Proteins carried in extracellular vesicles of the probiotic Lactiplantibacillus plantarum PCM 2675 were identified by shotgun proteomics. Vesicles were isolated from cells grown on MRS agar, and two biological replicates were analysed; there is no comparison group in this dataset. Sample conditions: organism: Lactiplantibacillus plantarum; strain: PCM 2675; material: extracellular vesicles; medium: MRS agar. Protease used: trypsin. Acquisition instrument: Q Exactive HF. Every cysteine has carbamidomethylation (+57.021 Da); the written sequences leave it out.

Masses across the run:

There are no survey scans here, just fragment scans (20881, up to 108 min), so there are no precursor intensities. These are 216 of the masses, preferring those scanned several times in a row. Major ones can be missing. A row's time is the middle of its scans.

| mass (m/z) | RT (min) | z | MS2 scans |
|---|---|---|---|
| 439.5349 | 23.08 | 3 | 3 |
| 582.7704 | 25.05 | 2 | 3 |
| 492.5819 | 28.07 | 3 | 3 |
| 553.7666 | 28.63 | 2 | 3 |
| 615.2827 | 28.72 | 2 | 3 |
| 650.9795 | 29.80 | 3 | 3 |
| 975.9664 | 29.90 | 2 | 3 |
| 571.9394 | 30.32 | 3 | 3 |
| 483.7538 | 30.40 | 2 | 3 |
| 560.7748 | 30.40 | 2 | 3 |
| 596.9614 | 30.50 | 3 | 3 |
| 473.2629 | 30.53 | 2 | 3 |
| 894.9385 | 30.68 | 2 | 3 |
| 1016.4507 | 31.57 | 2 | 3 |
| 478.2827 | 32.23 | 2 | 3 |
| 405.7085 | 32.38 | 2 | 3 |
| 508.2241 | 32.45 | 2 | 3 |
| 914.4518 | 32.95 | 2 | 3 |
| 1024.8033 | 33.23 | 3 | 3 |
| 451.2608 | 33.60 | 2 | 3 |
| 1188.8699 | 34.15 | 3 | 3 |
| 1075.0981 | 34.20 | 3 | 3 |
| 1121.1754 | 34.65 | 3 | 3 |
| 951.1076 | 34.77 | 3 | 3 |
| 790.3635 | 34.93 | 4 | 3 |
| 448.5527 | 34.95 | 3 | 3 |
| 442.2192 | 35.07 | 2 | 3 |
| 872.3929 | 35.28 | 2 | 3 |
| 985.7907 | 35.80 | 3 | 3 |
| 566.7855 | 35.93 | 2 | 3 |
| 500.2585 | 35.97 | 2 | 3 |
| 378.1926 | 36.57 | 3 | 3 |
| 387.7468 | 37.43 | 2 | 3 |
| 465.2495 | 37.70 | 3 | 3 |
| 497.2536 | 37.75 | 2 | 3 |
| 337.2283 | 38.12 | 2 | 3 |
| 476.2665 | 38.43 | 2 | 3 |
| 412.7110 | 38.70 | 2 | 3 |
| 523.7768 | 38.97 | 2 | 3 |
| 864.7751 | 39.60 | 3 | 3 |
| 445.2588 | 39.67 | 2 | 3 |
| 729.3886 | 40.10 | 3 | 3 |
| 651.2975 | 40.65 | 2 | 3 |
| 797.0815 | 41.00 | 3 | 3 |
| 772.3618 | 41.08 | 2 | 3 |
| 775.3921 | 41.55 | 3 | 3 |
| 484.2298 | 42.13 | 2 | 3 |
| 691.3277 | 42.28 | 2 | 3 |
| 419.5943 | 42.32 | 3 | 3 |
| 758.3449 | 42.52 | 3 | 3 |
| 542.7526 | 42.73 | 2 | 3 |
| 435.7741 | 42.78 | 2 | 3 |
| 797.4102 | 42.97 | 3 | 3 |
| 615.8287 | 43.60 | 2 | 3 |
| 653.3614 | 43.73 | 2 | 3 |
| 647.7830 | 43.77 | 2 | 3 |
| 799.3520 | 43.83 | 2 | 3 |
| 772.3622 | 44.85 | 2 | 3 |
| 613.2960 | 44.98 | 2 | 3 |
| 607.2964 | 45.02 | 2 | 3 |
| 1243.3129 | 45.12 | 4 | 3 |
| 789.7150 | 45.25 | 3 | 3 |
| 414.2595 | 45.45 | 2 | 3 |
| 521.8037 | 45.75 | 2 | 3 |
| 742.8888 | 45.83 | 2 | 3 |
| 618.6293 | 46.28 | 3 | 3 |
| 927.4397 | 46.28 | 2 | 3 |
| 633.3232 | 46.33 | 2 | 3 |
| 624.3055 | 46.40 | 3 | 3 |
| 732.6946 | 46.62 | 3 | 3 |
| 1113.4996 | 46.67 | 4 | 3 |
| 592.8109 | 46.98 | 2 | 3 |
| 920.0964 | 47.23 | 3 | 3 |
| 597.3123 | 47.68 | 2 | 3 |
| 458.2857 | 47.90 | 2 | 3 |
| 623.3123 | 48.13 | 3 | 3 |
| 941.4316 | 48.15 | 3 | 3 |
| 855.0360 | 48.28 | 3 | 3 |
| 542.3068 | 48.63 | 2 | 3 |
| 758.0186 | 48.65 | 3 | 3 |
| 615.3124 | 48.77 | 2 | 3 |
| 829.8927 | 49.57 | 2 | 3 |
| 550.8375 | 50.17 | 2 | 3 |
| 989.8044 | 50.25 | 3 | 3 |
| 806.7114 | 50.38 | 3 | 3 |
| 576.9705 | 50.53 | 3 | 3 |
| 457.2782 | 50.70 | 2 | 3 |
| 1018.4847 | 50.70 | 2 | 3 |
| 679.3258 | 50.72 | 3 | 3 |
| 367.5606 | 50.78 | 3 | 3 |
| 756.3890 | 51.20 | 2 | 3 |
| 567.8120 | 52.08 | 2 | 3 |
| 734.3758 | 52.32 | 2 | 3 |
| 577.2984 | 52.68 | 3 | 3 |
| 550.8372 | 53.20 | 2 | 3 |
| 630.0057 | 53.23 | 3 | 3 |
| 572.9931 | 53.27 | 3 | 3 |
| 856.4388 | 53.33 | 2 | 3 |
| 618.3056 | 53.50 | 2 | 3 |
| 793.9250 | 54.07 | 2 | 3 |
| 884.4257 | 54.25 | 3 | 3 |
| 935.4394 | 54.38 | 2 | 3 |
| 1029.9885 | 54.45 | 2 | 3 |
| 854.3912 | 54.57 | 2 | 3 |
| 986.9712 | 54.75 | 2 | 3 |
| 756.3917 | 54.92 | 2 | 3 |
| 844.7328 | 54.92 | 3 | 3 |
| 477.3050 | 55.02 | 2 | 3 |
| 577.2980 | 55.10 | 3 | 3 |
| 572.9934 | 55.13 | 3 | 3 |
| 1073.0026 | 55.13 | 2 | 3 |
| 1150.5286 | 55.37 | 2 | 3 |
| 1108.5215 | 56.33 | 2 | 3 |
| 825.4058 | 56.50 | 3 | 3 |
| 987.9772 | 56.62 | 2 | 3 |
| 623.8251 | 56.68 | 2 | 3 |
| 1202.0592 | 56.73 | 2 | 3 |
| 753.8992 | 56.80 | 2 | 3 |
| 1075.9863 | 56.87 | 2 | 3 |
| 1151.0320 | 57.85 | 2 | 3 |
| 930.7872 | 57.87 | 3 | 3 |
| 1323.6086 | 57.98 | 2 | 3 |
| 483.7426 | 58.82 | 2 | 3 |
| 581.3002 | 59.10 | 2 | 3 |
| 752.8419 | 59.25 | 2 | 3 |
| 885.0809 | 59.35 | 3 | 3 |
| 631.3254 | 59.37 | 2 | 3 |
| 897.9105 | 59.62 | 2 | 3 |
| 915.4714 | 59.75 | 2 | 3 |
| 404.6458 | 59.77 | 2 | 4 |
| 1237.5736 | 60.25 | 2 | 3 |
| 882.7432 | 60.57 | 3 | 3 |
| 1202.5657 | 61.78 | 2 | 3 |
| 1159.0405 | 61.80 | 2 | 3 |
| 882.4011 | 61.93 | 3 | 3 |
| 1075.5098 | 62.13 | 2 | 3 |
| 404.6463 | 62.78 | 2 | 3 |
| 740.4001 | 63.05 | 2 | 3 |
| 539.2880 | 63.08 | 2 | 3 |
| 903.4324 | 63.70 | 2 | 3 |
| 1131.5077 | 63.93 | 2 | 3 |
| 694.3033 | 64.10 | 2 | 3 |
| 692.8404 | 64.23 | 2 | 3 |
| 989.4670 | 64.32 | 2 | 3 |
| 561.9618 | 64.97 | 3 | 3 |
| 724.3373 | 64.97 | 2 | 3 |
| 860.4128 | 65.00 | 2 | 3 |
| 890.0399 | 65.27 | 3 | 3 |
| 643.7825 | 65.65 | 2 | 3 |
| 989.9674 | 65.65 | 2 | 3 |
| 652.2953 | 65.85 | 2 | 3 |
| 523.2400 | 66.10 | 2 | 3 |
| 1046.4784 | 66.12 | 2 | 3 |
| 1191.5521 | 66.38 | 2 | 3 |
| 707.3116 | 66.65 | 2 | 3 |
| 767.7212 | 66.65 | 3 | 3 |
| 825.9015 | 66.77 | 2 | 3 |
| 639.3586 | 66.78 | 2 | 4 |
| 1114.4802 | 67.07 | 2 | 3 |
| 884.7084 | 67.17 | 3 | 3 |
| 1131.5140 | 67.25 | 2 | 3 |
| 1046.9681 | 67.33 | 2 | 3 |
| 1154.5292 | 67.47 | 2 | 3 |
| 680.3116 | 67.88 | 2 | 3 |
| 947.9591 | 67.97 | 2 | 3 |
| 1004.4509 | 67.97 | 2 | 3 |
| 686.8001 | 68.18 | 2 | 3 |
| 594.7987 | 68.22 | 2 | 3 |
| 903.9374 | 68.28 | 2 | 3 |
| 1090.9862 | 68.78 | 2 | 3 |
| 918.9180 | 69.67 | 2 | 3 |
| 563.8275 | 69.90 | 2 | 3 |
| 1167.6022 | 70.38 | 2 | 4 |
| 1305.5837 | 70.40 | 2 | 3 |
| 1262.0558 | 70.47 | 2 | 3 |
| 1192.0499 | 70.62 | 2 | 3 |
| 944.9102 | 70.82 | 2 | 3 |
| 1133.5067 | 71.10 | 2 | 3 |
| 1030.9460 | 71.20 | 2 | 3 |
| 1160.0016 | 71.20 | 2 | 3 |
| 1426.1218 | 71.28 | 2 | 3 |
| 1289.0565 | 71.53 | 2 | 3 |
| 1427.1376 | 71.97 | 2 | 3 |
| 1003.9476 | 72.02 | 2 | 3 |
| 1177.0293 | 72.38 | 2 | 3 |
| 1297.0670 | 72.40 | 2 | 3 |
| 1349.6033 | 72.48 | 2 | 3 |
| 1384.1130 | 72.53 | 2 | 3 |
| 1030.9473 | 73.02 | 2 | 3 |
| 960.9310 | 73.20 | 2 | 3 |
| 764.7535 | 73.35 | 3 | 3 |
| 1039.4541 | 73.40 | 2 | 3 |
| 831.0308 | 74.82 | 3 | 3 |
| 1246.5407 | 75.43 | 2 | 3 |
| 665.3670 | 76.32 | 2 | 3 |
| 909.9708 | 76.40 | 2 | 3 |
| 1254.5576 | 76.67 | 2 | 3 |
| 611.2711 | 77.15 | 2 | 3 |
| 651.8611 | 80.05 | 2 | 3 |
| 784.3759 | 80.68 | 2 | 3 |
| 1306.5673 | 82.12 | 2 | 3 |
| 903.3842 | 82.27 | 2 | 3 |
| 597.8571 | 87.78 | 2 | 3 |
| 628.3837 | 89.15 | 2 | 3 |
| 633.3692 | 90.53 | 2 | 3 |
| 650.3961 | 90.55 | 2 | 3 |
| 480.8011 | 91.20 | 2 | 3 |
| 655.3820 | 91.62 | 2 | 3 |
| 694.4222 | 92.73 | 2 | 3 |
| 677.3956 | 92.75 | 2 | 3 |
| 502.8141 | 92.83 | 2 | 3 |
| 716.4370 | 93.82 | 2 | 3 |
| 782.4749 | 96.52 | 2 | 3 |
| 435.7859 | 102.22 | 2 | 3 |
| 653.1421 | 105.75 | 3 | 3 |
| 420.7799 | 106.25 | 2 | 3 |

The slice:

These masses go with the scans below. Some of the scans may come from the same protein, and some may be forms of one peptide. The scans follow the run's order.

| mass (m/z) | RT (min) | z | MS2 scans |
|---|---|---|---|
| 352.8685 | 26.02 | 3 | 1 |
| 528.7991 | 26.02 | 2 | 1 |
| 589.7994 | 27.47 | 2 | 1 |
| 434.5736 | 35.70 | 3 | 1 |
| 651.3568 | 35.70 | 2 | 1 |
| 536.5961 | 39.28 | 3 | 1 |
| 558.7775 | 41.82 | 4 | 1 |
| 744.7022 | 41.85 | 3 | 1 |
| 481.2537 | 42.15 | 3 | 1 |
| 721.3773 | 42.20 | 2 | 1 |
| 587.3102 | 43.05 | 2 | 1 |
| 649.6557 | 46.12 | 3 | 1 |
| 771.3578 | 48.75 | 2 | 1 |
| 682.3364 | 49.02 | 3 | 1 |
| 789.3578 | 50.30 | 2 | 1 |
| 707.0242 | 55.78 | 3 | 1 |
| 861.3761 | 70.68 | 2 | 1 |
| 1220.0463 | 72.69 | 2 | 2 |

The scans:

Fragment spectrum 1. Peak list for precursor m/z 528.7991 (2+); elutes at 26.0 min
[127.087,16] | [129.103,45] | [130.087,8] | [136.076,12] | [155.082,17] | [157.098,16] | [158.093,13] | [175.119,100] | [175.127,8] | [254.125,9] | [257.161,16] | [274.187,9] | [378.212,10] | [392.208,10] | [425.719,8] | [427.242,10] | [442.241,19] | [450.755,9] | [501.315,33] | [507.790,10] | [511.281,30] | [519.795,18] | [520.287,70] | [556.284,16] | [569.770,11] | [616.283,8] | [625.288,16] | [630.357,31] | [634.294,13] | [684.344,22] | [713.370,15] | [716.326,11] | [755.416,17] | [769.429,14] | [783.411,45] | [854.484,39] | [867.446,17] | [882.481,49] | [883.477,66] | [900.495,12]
Fragment assignments: 175.12 y1 +R, 274.19 y2 +V, 501.32 y4 +QV, 630.36 y5 +E, 900.50 y7 +NR, 450.76 y7 2+, 157.10 b2 +GV, 427.24 b4 +NR, 556.28 b5 +E, 684.34 b6 +Q, 783.41 b7 +V, 392.21 b7 2+, 882.48 b8 +V, 158.09 y1-NH3, 257.16 y2-NH3, 769.43 y6-NH3, 883.48 y7-NH3, 442.24 y7-NH3 2+, 129.10 a2, 755.42 a7, 854.48 a8, 519.80 precursor-H2O 2+, 520.29 precursor-NH3 2+
Peptide candidates:
1. GVNREQVVR, 0.99
Protein: Elongation factor Tu (tuf, Q88VE0, Lactiplantibacillus plantarum)

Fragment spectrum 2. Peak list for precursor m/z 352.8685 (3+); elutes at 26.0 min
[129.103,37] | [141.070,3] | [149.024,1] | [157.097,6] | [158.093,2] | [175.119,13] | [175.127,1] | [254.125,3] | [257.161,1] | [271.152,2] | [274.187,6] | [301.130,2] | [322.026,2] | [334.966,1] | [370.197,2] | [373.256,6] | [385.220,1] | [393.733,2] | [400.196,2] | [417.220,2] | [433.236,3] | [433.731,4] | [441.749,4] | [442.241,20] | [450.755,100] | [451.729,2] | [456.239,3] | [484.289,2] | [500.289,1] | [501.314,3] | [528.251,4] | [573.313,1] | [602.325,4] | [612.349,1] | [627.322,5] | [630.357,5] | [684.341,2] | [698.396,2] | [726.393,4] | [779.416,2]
Same neutral mass as scan 1, at another charge and at about the same time. The peaks in common include scan 1's b2, b6, y1, y2, y4, y5 and y7 2+.
Fragment assignments: 175.12 y1 +R, 274.19 y2 +V, 373.26 y3 +V, 501.31 y4 +Q, 630.36 y5 +E, 393.73 y6 2+ +R, 450.76 y7 2+ +N, 500.29 y8 2+ +V, 157.10 b2 +GV, 684.34 b6, 158.09 y1-NH3, 257.16 y2-NH3, 484.29 y4-NH3, 612.35 y5-H2O, 385.22 y6-NH3 2+, 442.24 y7-NH3 2+, 129.10 a2, 271.15 NR internal, 400.20 NRE internal, 528.25 NREQ internal
Peptide candidates:
1. GVNREQVVR, 0.99
Protein: Elongation factor Tu (tuf, Q88VE0, Lactiplantibacillus plantarum)

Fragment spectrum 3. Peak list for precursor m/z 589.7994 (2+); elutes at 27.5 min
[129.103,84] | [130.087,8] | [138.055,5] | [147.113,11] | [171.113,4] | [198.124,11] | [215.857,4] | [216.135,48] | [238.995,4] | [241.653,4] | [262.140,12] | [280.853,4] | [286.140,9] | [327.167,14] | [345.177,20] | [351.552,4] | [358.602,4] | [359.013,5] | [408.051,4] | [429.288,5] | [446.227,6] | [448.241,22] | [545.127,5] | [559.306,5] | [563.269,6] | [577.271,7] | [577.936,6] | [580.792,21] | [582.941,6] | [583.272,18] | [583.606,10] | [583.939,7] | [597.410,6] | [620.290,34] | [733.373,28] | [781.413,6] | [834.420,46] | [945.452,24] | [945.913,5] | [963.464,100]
Fragment assignments: 147.11 y1 +K, 262.14 y2 +D, 448.24 y4 +SV, 563.27 y5 +D, 620.29 y6 +G, 733.37 y7 +L, 834.42 y8 +T, 963.46 y9 +E, 216.14 b2 +SK, 345.18 b3 +E, 446.23 b4 +T, 559.31 b5 +L, 129.10 y1-H2O, 130.09 y1-NH3, 945.45 y9-H2O, 198.12 b2-H2O, 327.17 b3-H2O, 580.79 precursor-H2O 2+, 171.11 LG internal, 286.14 LGD internal
Peptide candidates:
1. SKETLGDSVDK, 0.99
Protein: Stress response regulator gls24 homolog (NAB2_0707, A0AAW3RMG5, Lactiplantibacillus plantarum)

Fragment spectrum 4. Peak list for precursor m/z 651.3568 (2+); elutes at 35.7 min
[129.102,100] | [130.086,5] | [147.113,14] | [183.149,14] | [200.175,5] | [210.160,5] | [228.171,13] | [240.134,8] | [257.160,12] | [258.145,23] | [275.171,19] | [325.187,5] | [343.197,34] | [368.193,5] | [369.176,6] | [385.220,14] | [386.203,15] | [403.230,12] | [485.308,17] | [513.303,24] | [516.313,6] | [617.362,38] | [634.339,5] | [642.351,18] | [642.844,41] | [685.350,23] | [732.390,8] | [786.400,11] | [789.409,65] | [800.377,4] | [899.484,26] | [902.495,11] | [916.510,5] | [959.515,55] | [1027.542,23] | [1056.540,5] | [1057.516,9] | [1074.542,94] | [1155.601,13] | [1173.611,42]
Fragment assignments: 147.11 y1 +K, 275.17 y2 +Q, 403.23 y3 +Q, 516.31 y4 +L, 617.36 y5 +T, 732.39 y6 +D, 789.41 y7 +G, 902.50 y8 +I, 959.52 y9 +G, 1074.54 y10 +D, 1173.61 y11 +V, 228.17 b2 +KV, 343.20 b3 +D, 513.30 b5 +GI, 685.35 b7 +GD, 786.40 b8 +T, 899.48 b9 +L, 1027.54 b10 +Q, 1155.60 b11 +Q, 129.10 y1-H2O, 130.09 y1-NH3, 257.16 y2-H2O, 258.15 y2-NH3, 385.22 y3-H2O, 386.20 y3-NH3, 1056.54 y10-H2O, 1057.52 y10-NH3, 210.16 b2-H2O, 325.19 b3-H2O, 200.18 a2, 485.31 a5, 642.35 precursor-H2O 2+, 642.84 precursor-NH3 2+
Peptide candidates:
1. KVDGIGDTLQQK, 0.99
Protein: Uncharacterized protein (NAB2_0709, A0AAW3RGC6, Lactiplantibacillus plantarum)

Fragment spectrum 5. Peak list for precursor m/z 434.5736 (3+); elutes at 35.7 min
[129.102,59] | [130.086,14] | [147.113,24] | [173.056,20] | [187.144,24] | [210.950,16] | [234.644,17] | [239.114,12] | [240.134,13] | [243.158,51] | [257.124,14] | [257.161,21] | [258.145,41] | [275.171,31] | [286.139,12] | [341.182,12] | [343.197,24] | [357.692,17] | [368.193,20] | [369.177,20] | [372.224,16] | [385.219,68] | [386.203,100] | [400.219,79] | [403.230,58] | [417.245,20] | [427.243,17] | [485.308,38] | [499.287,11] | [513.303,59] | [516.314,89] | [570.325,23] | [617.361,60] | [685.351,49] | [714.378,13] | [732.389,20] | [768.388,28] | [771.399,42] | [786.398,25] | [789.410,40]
Same neutral mass as scan 4, at another charge and at about the same time. The peaks in common include scan 4's b8, y1, y2, y3, y4, y5, y6 and y7.
Fragment assignments: 147.11 y1 +K, 275.17 y2 +Q, 403.23 y3 +Q, 516.31 y4 +L, 617.36 y5 +T, 732.39 y6 +D, 789.41 y7 +G, 343.20 b3 +KVD, 400.22 b4 +G, 513.30 b5 +I, 570.33 b6 +G, 685.35 b7 +D, 786.40 b8 +T, 129.10 y1-H2O, 130.09 y1-NH3, 257.16 y2-H2O, 258.15 y2-NH3, 385.22 y3-H2O, 386.20 y3-NH3, 499.29 y4-NH3, 714.38 y6-H2O, 357.69 y6-H2O 2+, 771.40 y7-H2O, 768.39 b8-H2O, 372.22 a4, 485.31 a5, 173.06 DG internal, 257.12 QQ internal, 286.14 DGI internal
Peptide candidates:
1. KVDGIGDTLQQK, 0.99
Protein: Uncharacterized protein (NAB2_0709, A0AAW3RGC6, Lactiplantibacillus plantarum)

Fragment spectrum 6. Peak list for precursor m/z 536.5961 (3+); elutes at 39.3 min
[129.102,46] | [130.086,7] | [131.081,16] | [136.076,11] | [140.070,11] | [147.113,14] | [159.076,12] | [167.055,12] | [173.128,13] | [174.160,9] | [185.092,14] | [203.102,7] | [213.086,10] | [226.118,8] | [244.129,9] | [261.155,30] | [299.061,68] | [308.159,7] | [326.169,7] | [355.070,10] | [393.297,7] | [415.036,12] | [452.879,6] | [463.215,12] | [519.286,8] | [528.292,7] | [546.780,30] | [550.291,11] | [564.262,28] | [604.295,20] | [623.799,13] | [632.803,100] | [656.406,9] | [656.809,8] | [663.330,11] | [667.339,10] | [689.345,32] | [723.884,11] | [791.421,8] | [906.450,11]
Fragment assignments: 147.11 y1 +K, 261.16 y2 +N, 131.08 y2 2+, 463.22 y4 +SD, 564.26 y5 +T, 663.33 y6 +V, 791.42 y7 +K, 906.45 y8 +D, 546.78 y10 2+ +SV, 604.30 y11 2+ +D, 632.80 y12 2+ +G, 689.35 y13 2+ +L, 129.10 y1-H2O, 130.09 y1-NH3, 244.13 y2-NH3, 623.80 y12-H2O 2+, 213.09 b2-H2O, 326.17 b3-H2O, 203.10 a2
Peptide candidates:
1. ETLGDSVDKVTSDNK, 0.99
Protein: Stress response regulator gls24 homolog (NAB2_0707, A0AAW3RMG5, Lactiplantibacillus plantarum)

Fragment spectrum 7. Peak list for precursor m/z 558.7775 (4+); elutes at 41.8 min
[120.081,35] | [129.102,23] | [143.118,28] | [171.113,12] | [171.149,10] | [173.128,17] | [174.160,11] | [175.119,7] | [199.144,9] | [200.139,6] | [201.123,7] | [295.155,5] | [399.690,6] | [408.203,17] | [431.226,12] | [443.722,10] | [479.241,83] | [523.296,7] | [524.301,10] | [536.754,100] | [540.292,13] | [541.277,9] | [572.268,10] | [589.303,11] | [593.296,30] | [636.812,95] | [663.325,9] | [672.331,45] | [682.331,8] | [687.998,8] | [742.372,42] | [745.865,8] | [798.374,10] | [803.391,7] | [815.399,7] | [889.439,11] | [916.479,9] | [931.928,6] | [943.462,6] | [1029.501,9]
Fragment assignments: 175.12 y1 +R, 589.30 y4 +ERE, 295.16 y4 2+, 815.40 y6 +PE, 408.20 y6 2+, 443.72 y7 2+ +A, 479.24 y8 2+ +A, 536.75 y9 2+ +D, 593.30 y10 2+ +I, 636.81 y11 2+ +S, 672.33 y12 2+ +A, 745.87 y13 2+ +F, 931.93 y16 2+ +EQD, 688.00 y18 3+ +AK, 171.11 b2 +GL, 742.37 b7, 889.44 b8 +F, 1029.50 b19 2+, 798.37 y6-NH3, 399.69 y6-NH3 2+, 663.33 y12-H2O 2+, 143.12 a2, 173.13 SI-CO internal, 200.14 AK internal, 201.12 SI internal, 120.08 imm F
Peptide candidates:
1. GLAKEQDFASIDAAPEERER, 0.99
Protein: Elongation factor Tu (tuf, Q88VE0, Lactiplantibacillus plantarum)

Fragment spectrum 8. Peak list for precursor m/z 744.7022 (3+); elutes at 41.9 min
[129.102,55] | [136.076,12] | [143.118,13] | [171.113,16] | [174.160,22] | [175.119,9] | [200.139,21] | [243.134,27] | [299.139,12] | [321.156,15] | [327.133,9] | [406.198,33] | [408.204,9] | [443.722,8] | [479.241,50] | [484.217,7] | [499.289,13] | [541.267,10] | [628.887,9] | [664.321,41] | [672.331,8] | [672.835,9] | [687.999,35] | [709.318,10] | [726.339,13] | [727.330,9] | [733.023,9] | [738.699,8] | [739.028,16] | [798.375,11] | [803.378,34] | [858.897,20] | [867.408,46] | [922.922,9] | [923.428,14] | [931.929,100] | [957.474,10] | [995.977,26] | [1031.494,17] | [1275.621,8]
The same neutral mass as scan 7, in a different charge state and at about the same time. Recurring here: that scan's b2, y1, y6 2+, y7 2+, y8 2+, y12 2+, y16 2+ and y18 3+.
Fragment assignments: 175.12 y1 +R, 408.20 y6 2+, 443.72 y7 2+ +A, 957.47 y8 +A, 479.24 y8 2+, 672.33 y12 2+, 803.38 y14 2+ +DF, 867.41 y15 2+ +Q, 931.93 y16 2+ +E, 995.98 y17 2+ +K, 664.32 y17 3+, 1031.49 y18 2+ +A, 688.00 y18 3+, 171.11 b2 +GL, 499.29 b5 +AKE, 1275.62 b12, 798.38 y6-NH3, 858.90 y15-NH3 2+, 922.92 y16-H2O 2+, 143.12 a2, 738.70 precursor-H2O 3+, 739.03 precursor-NH3 3+, 200.14 AK internal, 672.84 y12 2+ iso1, 923.43 y16-H2O 2+ iso1
Peptide candidates:
1. GLAKEQDFASIDAAPEERER, 0.99
Protein: Elongation factor Tu (tuf, Q88VE0, Lactiplantibacillus plantarum)

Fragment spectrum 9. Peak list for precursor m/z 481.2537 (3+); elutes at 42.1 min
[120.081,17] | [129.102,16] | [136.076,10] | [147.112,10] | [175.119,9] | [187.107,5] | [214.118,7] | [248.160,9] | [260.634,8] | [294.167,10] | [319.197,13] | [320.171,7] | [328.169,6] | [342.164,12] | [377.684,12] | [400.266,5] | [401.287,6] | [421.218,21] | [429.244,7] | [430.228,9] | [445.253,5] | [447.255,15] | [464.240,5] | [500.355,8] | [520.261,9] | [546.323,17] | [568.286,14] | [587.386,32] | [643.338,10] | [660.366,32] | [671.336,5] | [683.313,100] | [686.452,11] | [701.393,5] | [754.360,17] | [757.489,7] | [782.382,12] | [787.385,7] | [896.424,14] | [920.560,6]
Fragment assignments: 147.11 y1 +K, 248.16 y2 +T, 319.20 y3 +A, 447.26 y4 +Q, 546.32 y5 +V, 660.37 y6 +N, 320.17 b2 +RY, 421.22 b3 +T, 568.29 b4 +F, 683.31 b5 +D, 342.16 b5 2+, 782.38 b6 +V, 896.42 b7 +N, 129.10 y1-H2O, 429.24 y4-H2O, 430.23 y4-NH3, 643.34 y6-NH3, 214.12 VN internal, 120.08 imm F, 136.08 imm Y
Peptide candidates:
1. RYTFDVNVQATK, 0.99
Protein: Large ribosomal subunit protein uL23 (rplW, Q88XY4, Lactiplantibacillus plantarum)
Another precursor seems to contribute: RHPEYAVSVLLR (3+), giving 175.12 y1, 294.17 b2, 401.29 y3, 500.36 y4, 520.26 b4, 587.39 y5, 686.45 y6, 754.36 b6, 757.49 y7, 920.56 y8

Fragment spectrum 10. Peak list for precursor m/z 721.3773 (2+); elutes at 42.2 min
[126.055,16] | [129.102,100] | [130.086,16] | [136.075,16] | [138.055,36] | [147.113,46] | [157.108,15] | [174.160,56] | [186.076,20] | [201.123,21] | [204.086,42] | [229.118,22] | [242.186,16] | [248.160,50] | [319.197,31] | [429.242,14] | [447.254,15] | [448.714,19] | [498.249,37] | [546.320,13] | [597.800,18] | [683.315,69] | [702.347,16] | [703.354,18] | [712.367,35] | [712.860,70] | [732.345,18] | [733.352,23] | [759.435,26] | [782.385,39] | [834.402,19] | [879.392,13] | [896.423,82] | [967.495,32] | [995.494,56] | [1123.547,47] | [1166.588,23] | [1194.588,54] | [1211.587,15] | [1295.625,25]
Same neutral mass as scan 9, in a different charge state and at about the same time. The peaks in common include scan 9's b5, b6, b7, y1, y2, y3, y4 and y5.
Fragment assignments: 147.11 y1 +K, 248.16 y2 +T, 319.20 y3 +A, 447.25 y4 +Q, 546.32 y5 +V, 759.44 y7 +VN, 683.32 b5, 782.39 b6 +V, 896.42 b7 +N, 448.71 b7 2+, 995.49 b8 +V, 498.25 b8 2+, 1123.55 b9 +Q, 1194.59 b10 +A, 597.80 b10 2+, 1295.63 b11 +T, 129.10 y1-H2O, 130.09 y1-NH3, 429.24 y4-H2O, 879.39 b7-NH3, 967.50 a8, 1166.59 a10, 712.37 precursor-H2O 2+, 712.86 precursor-NH3 2+, 136.08 imm Y
Peptide candidates:
1. RYTFDVNVQATK, 0.99
Protein: Large ribosomal subunit protein uL23 (rplW, Q88XY4, Lactiplantibacillus plantarum)

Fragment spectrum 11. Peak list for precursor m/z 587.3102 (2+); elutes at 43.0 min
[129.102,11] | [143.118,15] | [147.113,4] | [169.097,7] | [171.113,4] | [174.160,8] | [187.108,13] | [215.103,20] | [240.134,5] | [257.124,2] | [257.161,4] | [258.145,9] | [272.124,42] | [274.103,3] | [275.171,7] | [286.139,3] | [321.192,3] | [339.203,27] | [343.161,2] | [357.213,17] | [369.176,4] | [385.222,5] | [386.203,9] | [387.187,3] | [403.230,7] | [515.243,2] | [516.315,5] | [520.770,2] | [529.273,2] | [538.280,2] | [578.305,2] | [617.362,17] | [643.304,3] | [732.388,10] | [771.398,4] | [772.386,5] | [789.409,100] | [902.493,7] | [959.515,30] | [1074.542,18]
Compared with scan 5, the neutral mass is about 128.09 Da lighter. Shared peaks include scan 5's y1, y2, y3, y4, y5, y6 and y7. Shifted by that mass: that scan's b3 to 215.10 (b2 here), b4 to 272.12 (b3 here).
Fragment assignments: 147.11 y1 +K, 275.17 y2 +Q, 403.23 y3 +Q, 516.32 y4 +L, 617.36 y5 +T, 732.39 y6 +D, 789.41 y7 +G, 902.49 y8 +I, 959.52 y9 +G, 1074.54 y10 +D, 215.10 b2 +VD, 272.12 b3 +G, 129.10 y1-H2O, 257.16 y2-H2O, 258.15 y2-NH3, 385.22 y3-H2O, 386.20 y3-NH3, 772.39 y7-NH3, 187.11 a2, 578.31 precursor-H2O 2+, 143.12 GI-CO internal, 171.11 GI internal, 257.12 QQ internal, 274.10 GDT internal, 286.14 DGI internal, 343.16 DGIG internal, 387.19 IGDT internal
Peptide candidates:
1. VDGIGDTLQQK, 0.99
Protein: Uncharacterized protein (NAB2_0709, A0AAW3RGC6, Lactiplantibacillus plantarum)

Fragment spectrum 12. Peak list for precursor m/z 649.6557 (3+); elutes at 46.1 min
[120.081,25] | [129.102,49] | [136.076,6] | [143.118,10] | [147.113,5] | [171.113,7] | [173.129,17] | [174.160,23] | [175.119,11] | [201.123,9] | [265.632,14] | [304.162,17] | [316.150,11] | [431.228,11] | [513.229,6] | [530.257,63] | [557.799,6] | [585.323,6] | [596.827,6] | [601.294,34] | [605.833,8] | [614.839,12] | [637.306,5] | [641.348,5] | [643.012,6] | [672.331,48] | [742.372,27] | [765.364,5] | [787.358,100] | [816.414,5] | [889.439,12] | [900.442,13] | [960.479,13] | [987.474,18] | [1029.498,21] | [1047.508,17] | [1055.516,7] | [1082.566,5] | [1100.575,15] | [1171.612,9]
Against scan 7, this peptide measures about 285.14 Da lighter. The peaks in common include scan 7's b2, b7, b8 and y1. Shifted by that mass, divided by the ion's charge: that scan's y4 to 304.16 (y2 here), y6 to 530.26 (y4 here), y6 2+ to 265.63 (y4 2+ here).
Fragment assignments: 175.12 y1 +R, 304.16 y2 +E, 530.26 y4 +PE, 265.63 y4 2+, 601.29 y5 +A, 672.33 y6 +A, 787.36 y7 +D, 900.44 y8 +I, 987.47 y9 +S, 171.11 b2 +GL, 742.37 b7, 889.44 b8 +F, 960.48 b9 +A, 1047.51 b10 +S, 513.23 y4-NH3, 1029.50 b10-H2O, 143.12 a2, 173.13 SI-CO internal, 201.12 SI internal, 316.15 SID internal, 120.08 imm F
Peptide candidates:
1. GLAKEQDFASIDAAPEER, 0.99
Protein: Elongation factor Tu (tuf, Q88VE0, Lactiplantibacillus plantarum)

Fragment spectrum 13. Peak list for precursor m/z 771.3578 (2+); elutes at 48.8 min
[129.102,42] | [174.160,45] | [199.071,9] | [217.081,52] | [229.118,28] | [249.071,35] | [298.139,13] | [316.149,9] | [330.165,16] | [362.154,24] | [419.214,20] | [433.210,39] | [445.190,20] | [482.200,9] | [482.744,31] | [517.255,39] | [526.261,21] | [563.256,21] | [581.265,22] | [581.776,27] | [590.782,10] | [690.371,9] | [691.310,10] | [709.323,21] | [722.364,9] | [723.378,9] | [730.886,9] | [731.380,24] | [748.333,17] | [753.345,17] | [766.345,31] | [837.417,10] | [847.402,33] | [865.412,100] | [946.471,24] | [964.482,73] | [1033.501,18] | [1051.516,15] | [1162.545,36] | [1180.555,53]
Fragment assignments: 249.07 y2 +DD, 362.15 y3 +I, 482.20 b5, 581.27 b6 +V, 709.32 b8 +GA, 766.35 b9 +G, 865.41 b10 +V, 433.21 b10 2+, 964.48 b11 +V, 482.74 b11 2+, 1051.52 b12 +S, 526.26 b12 2+, 1180.56 b13 +E, 590.78 b13 2+, 563.26 b6-H2O, 691.31 b8-H2O, 748.33 b9-H2O, 847.40 b10-H2O, 946.47 b11-H2O, 1033.50 b12-H2O, 517.26 b12-H2O 2+, 1162.55 b13-H2O, 581.78 b13-H2O 2+, 837.42 a10, 199.07 SE-H2O internal, 217.08 SE internal, 229.12 ID internal, 298.14 VSE-H2O internal, 316.15 VSE internal, 330.17 SEI internal, 445.19 SEID internal
Peptide candidates:
1. EGGHTVGAGVVSEIDD, 0.99
Protein: Elongation factor Tu (tuf, Q88VE0, Lactiplantibacillus plantarum)

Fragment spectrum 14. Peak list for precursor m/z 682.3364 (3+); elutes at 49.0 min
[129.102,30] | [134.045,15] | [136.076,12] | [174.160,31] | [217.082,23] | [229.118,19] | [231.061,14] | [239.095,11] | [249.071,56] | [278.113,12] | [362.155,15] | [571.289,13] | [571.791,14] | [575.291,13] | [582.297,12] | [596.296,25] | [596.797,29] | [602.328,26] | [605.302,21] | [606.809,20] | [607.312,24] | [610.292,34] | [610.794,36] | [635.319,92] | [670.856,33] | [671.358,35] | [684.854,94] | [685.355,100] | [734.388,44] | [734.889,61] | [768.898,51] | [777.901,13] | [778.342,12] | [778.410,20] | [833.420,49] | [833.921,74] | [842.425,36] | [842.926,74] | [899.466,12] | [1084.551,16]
Compared with scan 13, the neutral mass is about 503.29 Da heavier. Shared peaks include that scan's y2 and y3. Moved by the same mass, divided by the ion's charge: scan 13's b6 to 1084.55 (b10 here), b10 2+ to 684.85 (b14 2+ here), b11 2+ to 734.39 (b15 2+ here), b12 2+ to 777.90 (b16 2+ here), b13 2+ to 842.43 (b17 2+ here).
Fragment assignments: 134.05 y1 +D, 249.07 y2 +D, 362.16 y3 +I, 1084.55 b10, 571.29 b11 2+ +G, 606.81 b12 2+ +A, 635.32 b13 2+ +G, 684.85 b14 2+ +V, 734.39 b15 2+ +V, 777.90 b16 2+ +S, 842.43 b17 2+ +E, 231.06 y2-H2O, 768.90 b16-H2O 2+, 833.42 b17-H2O 2+, 217.08 SE internal, 229.12 ID internal, 571.79 b11 2+ iso1, 607.31 b12 2+ iso1, 685.36 b14 2+ iso1, 734.89 b15 2+ iso1, 778.41 b16 2+ iso1, 833.92 b17-H2O 2+ iso1
Peptide candidates:
1. FTVREGGHTVGAGVVSEIDD, 0.99
Protein: Elongation factor Tu (tuf, Q88VE0, Lactiplantibacillus plantarum)

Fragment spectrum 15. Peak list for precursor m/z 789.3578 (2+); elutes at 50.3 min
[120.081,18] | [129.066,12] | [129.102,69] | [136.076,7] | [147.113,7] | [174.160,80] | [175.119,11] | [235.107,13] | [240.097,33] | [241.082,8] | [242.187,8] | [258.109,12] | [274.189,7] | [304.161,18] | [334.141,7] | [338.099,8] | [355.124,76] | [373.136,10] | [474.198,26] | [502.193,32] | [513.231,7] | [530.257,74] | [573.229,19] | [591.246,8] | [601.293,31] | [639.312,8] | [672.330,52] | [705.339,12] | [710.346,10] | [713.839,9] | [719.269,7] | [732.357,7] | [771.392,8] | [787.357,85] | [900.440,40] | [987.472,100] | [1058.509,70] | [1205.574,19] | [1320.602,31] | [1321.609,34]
Relative to scan 12, the neutral mass is about 369.24 Da lighter. The peaks in common include scan 12's y1, y2, y4, y5, y6, y7, y8 and y9. Moved by the same mass: scan 12's b7 to 373.14 (b3 here), b9 to 591.25 (b5 here).
Fragment assignments: 175.12 y1 +R, 304.16 y2 +E, 530.26 y4 +PE, 601.29 y5 +A, 672.33 y6 +A, 787.36 y7 +D, 900.44 y8 +I, 987.47 y9 +S, 1058.51 y10 +A, 1205.57 y11 +F, 1320.60 y12 +D, 258.11 b2 +EQ, 373.14 b3 +D, 591.25 b5 +FA, 513.23 y4-NH3, 240.10 b2-H2O, 241.08 b2-NH3, 355.12 b3-H2O, 502.19 b4-H2O, 573.23 b5-H2O, 334.14 DFA internal, 120.08 imm F, 1321.61 y12 iso1
Peptide candidates:
1. EQDFASIDAAPEER, 0.99
Protein: Elongation factor Tu (tuf, Q88VE0, Lactiplantibacillus plantarum)

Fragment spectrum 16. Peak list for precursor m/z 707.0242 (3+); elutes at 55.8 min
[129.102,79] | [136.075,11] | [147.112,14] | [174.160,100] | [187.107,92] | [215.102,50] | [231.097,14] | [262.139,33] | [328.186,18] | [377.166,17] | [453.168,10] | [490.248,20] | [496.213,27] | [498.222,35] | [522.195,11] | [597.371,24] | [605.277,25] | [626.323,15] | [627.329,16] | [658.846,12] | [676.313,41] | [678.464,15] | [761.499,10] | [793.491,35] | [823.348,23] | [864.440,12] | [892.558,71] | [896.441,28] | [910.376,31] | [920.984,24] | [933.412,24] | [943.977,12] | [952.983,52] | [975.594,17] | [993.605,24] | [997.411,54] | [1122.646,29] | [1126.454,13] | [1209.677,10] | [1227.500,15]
Fragment assignments: 147.11 y1 +K, 262.14 y2 +D, 377.17 y3 +D, 490.25 y4 +L, 605.28 y5 +D, 676.31 y6 +A, 823.35 y7 +M(ox), 910.38 y8 +S, 997.41 y9 +S, 1126.45 y10 +E, 1227.50 y11 +T, 896.44 y16 2+, 952.98 y17 2+ +I, 215.10 b2 +DV, 328.19 b3 +I, 597.37 b5 +LR, 793.49 b7 +PV, 892.56 b8 +V, 993.61 b9 +T, 1122.65 b10 +E, 1209.68 b11 +S, 129.10 y1-H2O, 933.41 y9-CH4SO, 864.44 y16-CH4SO 2+, 920.98 y17-CH4SO 2+, 943.98 y17-H2O 2+, 975.59 b9-H2O, 187.11 a2, 231.10 TE internal
Peptide candidates:
1. DVILRPVVTESSM(ox)ADLDDK, 0.99
Protein: Large ribosomal subunit protein uL23 (rplW, Q88XY4, Lactiplantibacillus plantarum)

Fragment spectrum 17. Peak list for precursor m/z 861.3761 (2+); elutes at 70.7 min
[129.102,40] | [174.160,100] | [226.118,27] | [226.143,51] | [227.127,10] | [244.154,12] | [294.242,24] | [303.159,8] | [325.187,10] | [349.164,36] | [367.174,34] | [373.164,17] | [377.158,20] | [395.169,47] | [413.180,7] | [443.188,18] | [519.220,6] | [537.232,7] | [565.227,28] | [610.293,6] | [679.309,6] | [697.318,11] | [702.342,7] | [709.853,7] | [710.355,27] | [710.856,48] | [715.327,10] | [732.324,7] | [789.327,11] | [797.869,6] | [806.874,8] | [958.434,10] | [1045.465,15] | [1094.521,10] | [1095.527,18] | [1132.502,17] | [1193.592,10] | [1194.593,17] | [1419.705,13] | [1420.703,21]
Fragment assignments: none made
Peptide candidates: unidentified

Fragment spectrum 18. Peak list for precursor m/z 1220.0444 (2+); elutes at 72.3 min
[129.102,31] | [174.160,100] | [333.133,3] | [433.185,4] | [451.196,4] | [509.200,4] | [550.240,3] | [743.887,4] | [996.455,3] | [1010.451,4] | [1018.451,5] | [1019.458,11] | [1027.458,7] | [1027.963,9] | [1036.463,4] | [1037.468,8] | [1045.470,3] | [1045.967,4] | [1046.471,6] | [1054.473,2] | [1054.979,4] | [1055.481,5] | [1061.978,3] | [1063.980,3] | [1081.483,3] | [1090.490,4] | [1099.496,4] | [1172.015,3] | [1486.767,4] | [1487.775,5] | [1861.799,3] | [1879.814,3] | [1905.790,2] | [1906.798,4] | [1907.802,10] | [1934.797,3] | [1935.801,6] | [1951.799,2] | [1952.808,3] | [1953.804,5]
Fragment assignments: none made
Peptide candidates: no reliable match

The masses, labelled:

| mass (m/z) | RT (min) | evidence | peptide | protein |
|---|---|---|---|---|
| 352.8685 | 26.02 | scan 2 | GVNREQVVR | tuf |
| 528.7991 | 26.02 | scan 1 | GVNREQVVR | tuf |
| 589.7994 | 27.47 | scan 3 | SKETLGDSVDK | Stress response regulator gls24 homolog (A0AAW3RMG5) |
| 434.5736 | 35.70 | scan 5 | KVDGIGDTLQQK | Uncharacterized protein (A0AAW3RGC6) |
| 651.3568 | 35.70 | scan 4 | KVDGIGDTLQQK | Uncharacterized protein (A0AAW3RGC6) |
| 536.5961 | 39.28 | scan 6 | ETLGDSVDKVTSDNK | Stress response regulator gls24 homolog (A0AAW3RMG5) |
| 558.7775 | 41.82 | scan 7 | GLAKEQDFASIDAAPEERER | tuf |
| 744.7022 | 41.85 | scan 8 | GLAKEQDFASIDAAPEERER | tuf |
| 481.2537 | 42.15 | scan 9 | RYTFDVNVQATK | rplW |
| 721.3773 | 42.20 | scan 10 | RYTFDVNVQATK | rplW |
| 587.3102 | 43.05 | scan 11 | VDGIGDTLQQK | Uncharacterized protein (A0AAW3RGC6) |
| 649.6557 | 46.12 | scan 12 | GLAKEQDFASIDAAPEER | tuf |
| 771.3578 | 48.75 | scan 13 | EGGHTVGAGVVSEIDD | tuf |
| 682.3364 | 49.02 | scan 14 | FTVREGGHTVGAGVVSEIDD | tuf |
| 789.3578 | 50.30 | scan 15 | EQDFASIDAAPEER | tuf |
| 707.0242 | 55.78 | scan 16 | DVILRPVVTESSM(ox)ADLDDK | rplW |
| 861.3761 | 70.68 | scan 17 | unknown | - |
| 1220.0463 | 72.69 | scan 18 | unknown | - |

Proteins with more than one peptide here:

- Scans 1, 2, 7, 8, 12, 13, 14 and 15: 6 peptides of Elongation factor Tu (tuf, Q88VE0, Lactiplantibacillus plantarum). These scans cover residues 40-59, 282-290 and 376-395 of its 395 residues.
- Scans 3 and 6: 2 peptides of Stress response regulator gls24 homolog (NAB2_0707, A0AAW3RMG5, Lactiplantibacillus plantarum). These scans cover residues 159-175 of its 180 residues.
- Scans 4, 5 and 11: 2 peptides of Uncharacterized protein (NAB2_0709, A0AAW3RGC6, Lactiplantibacillus plantarum). These scans cover residues 32-43 of its 46 residues.
- Scans 9, 10 and 16: 2 peptides of Large ribosomal subunit protein uL23 (rplW, Q88XY4, Lactiplantibacillus plantarum). These scans cover residues 5-35 of its 97 residues.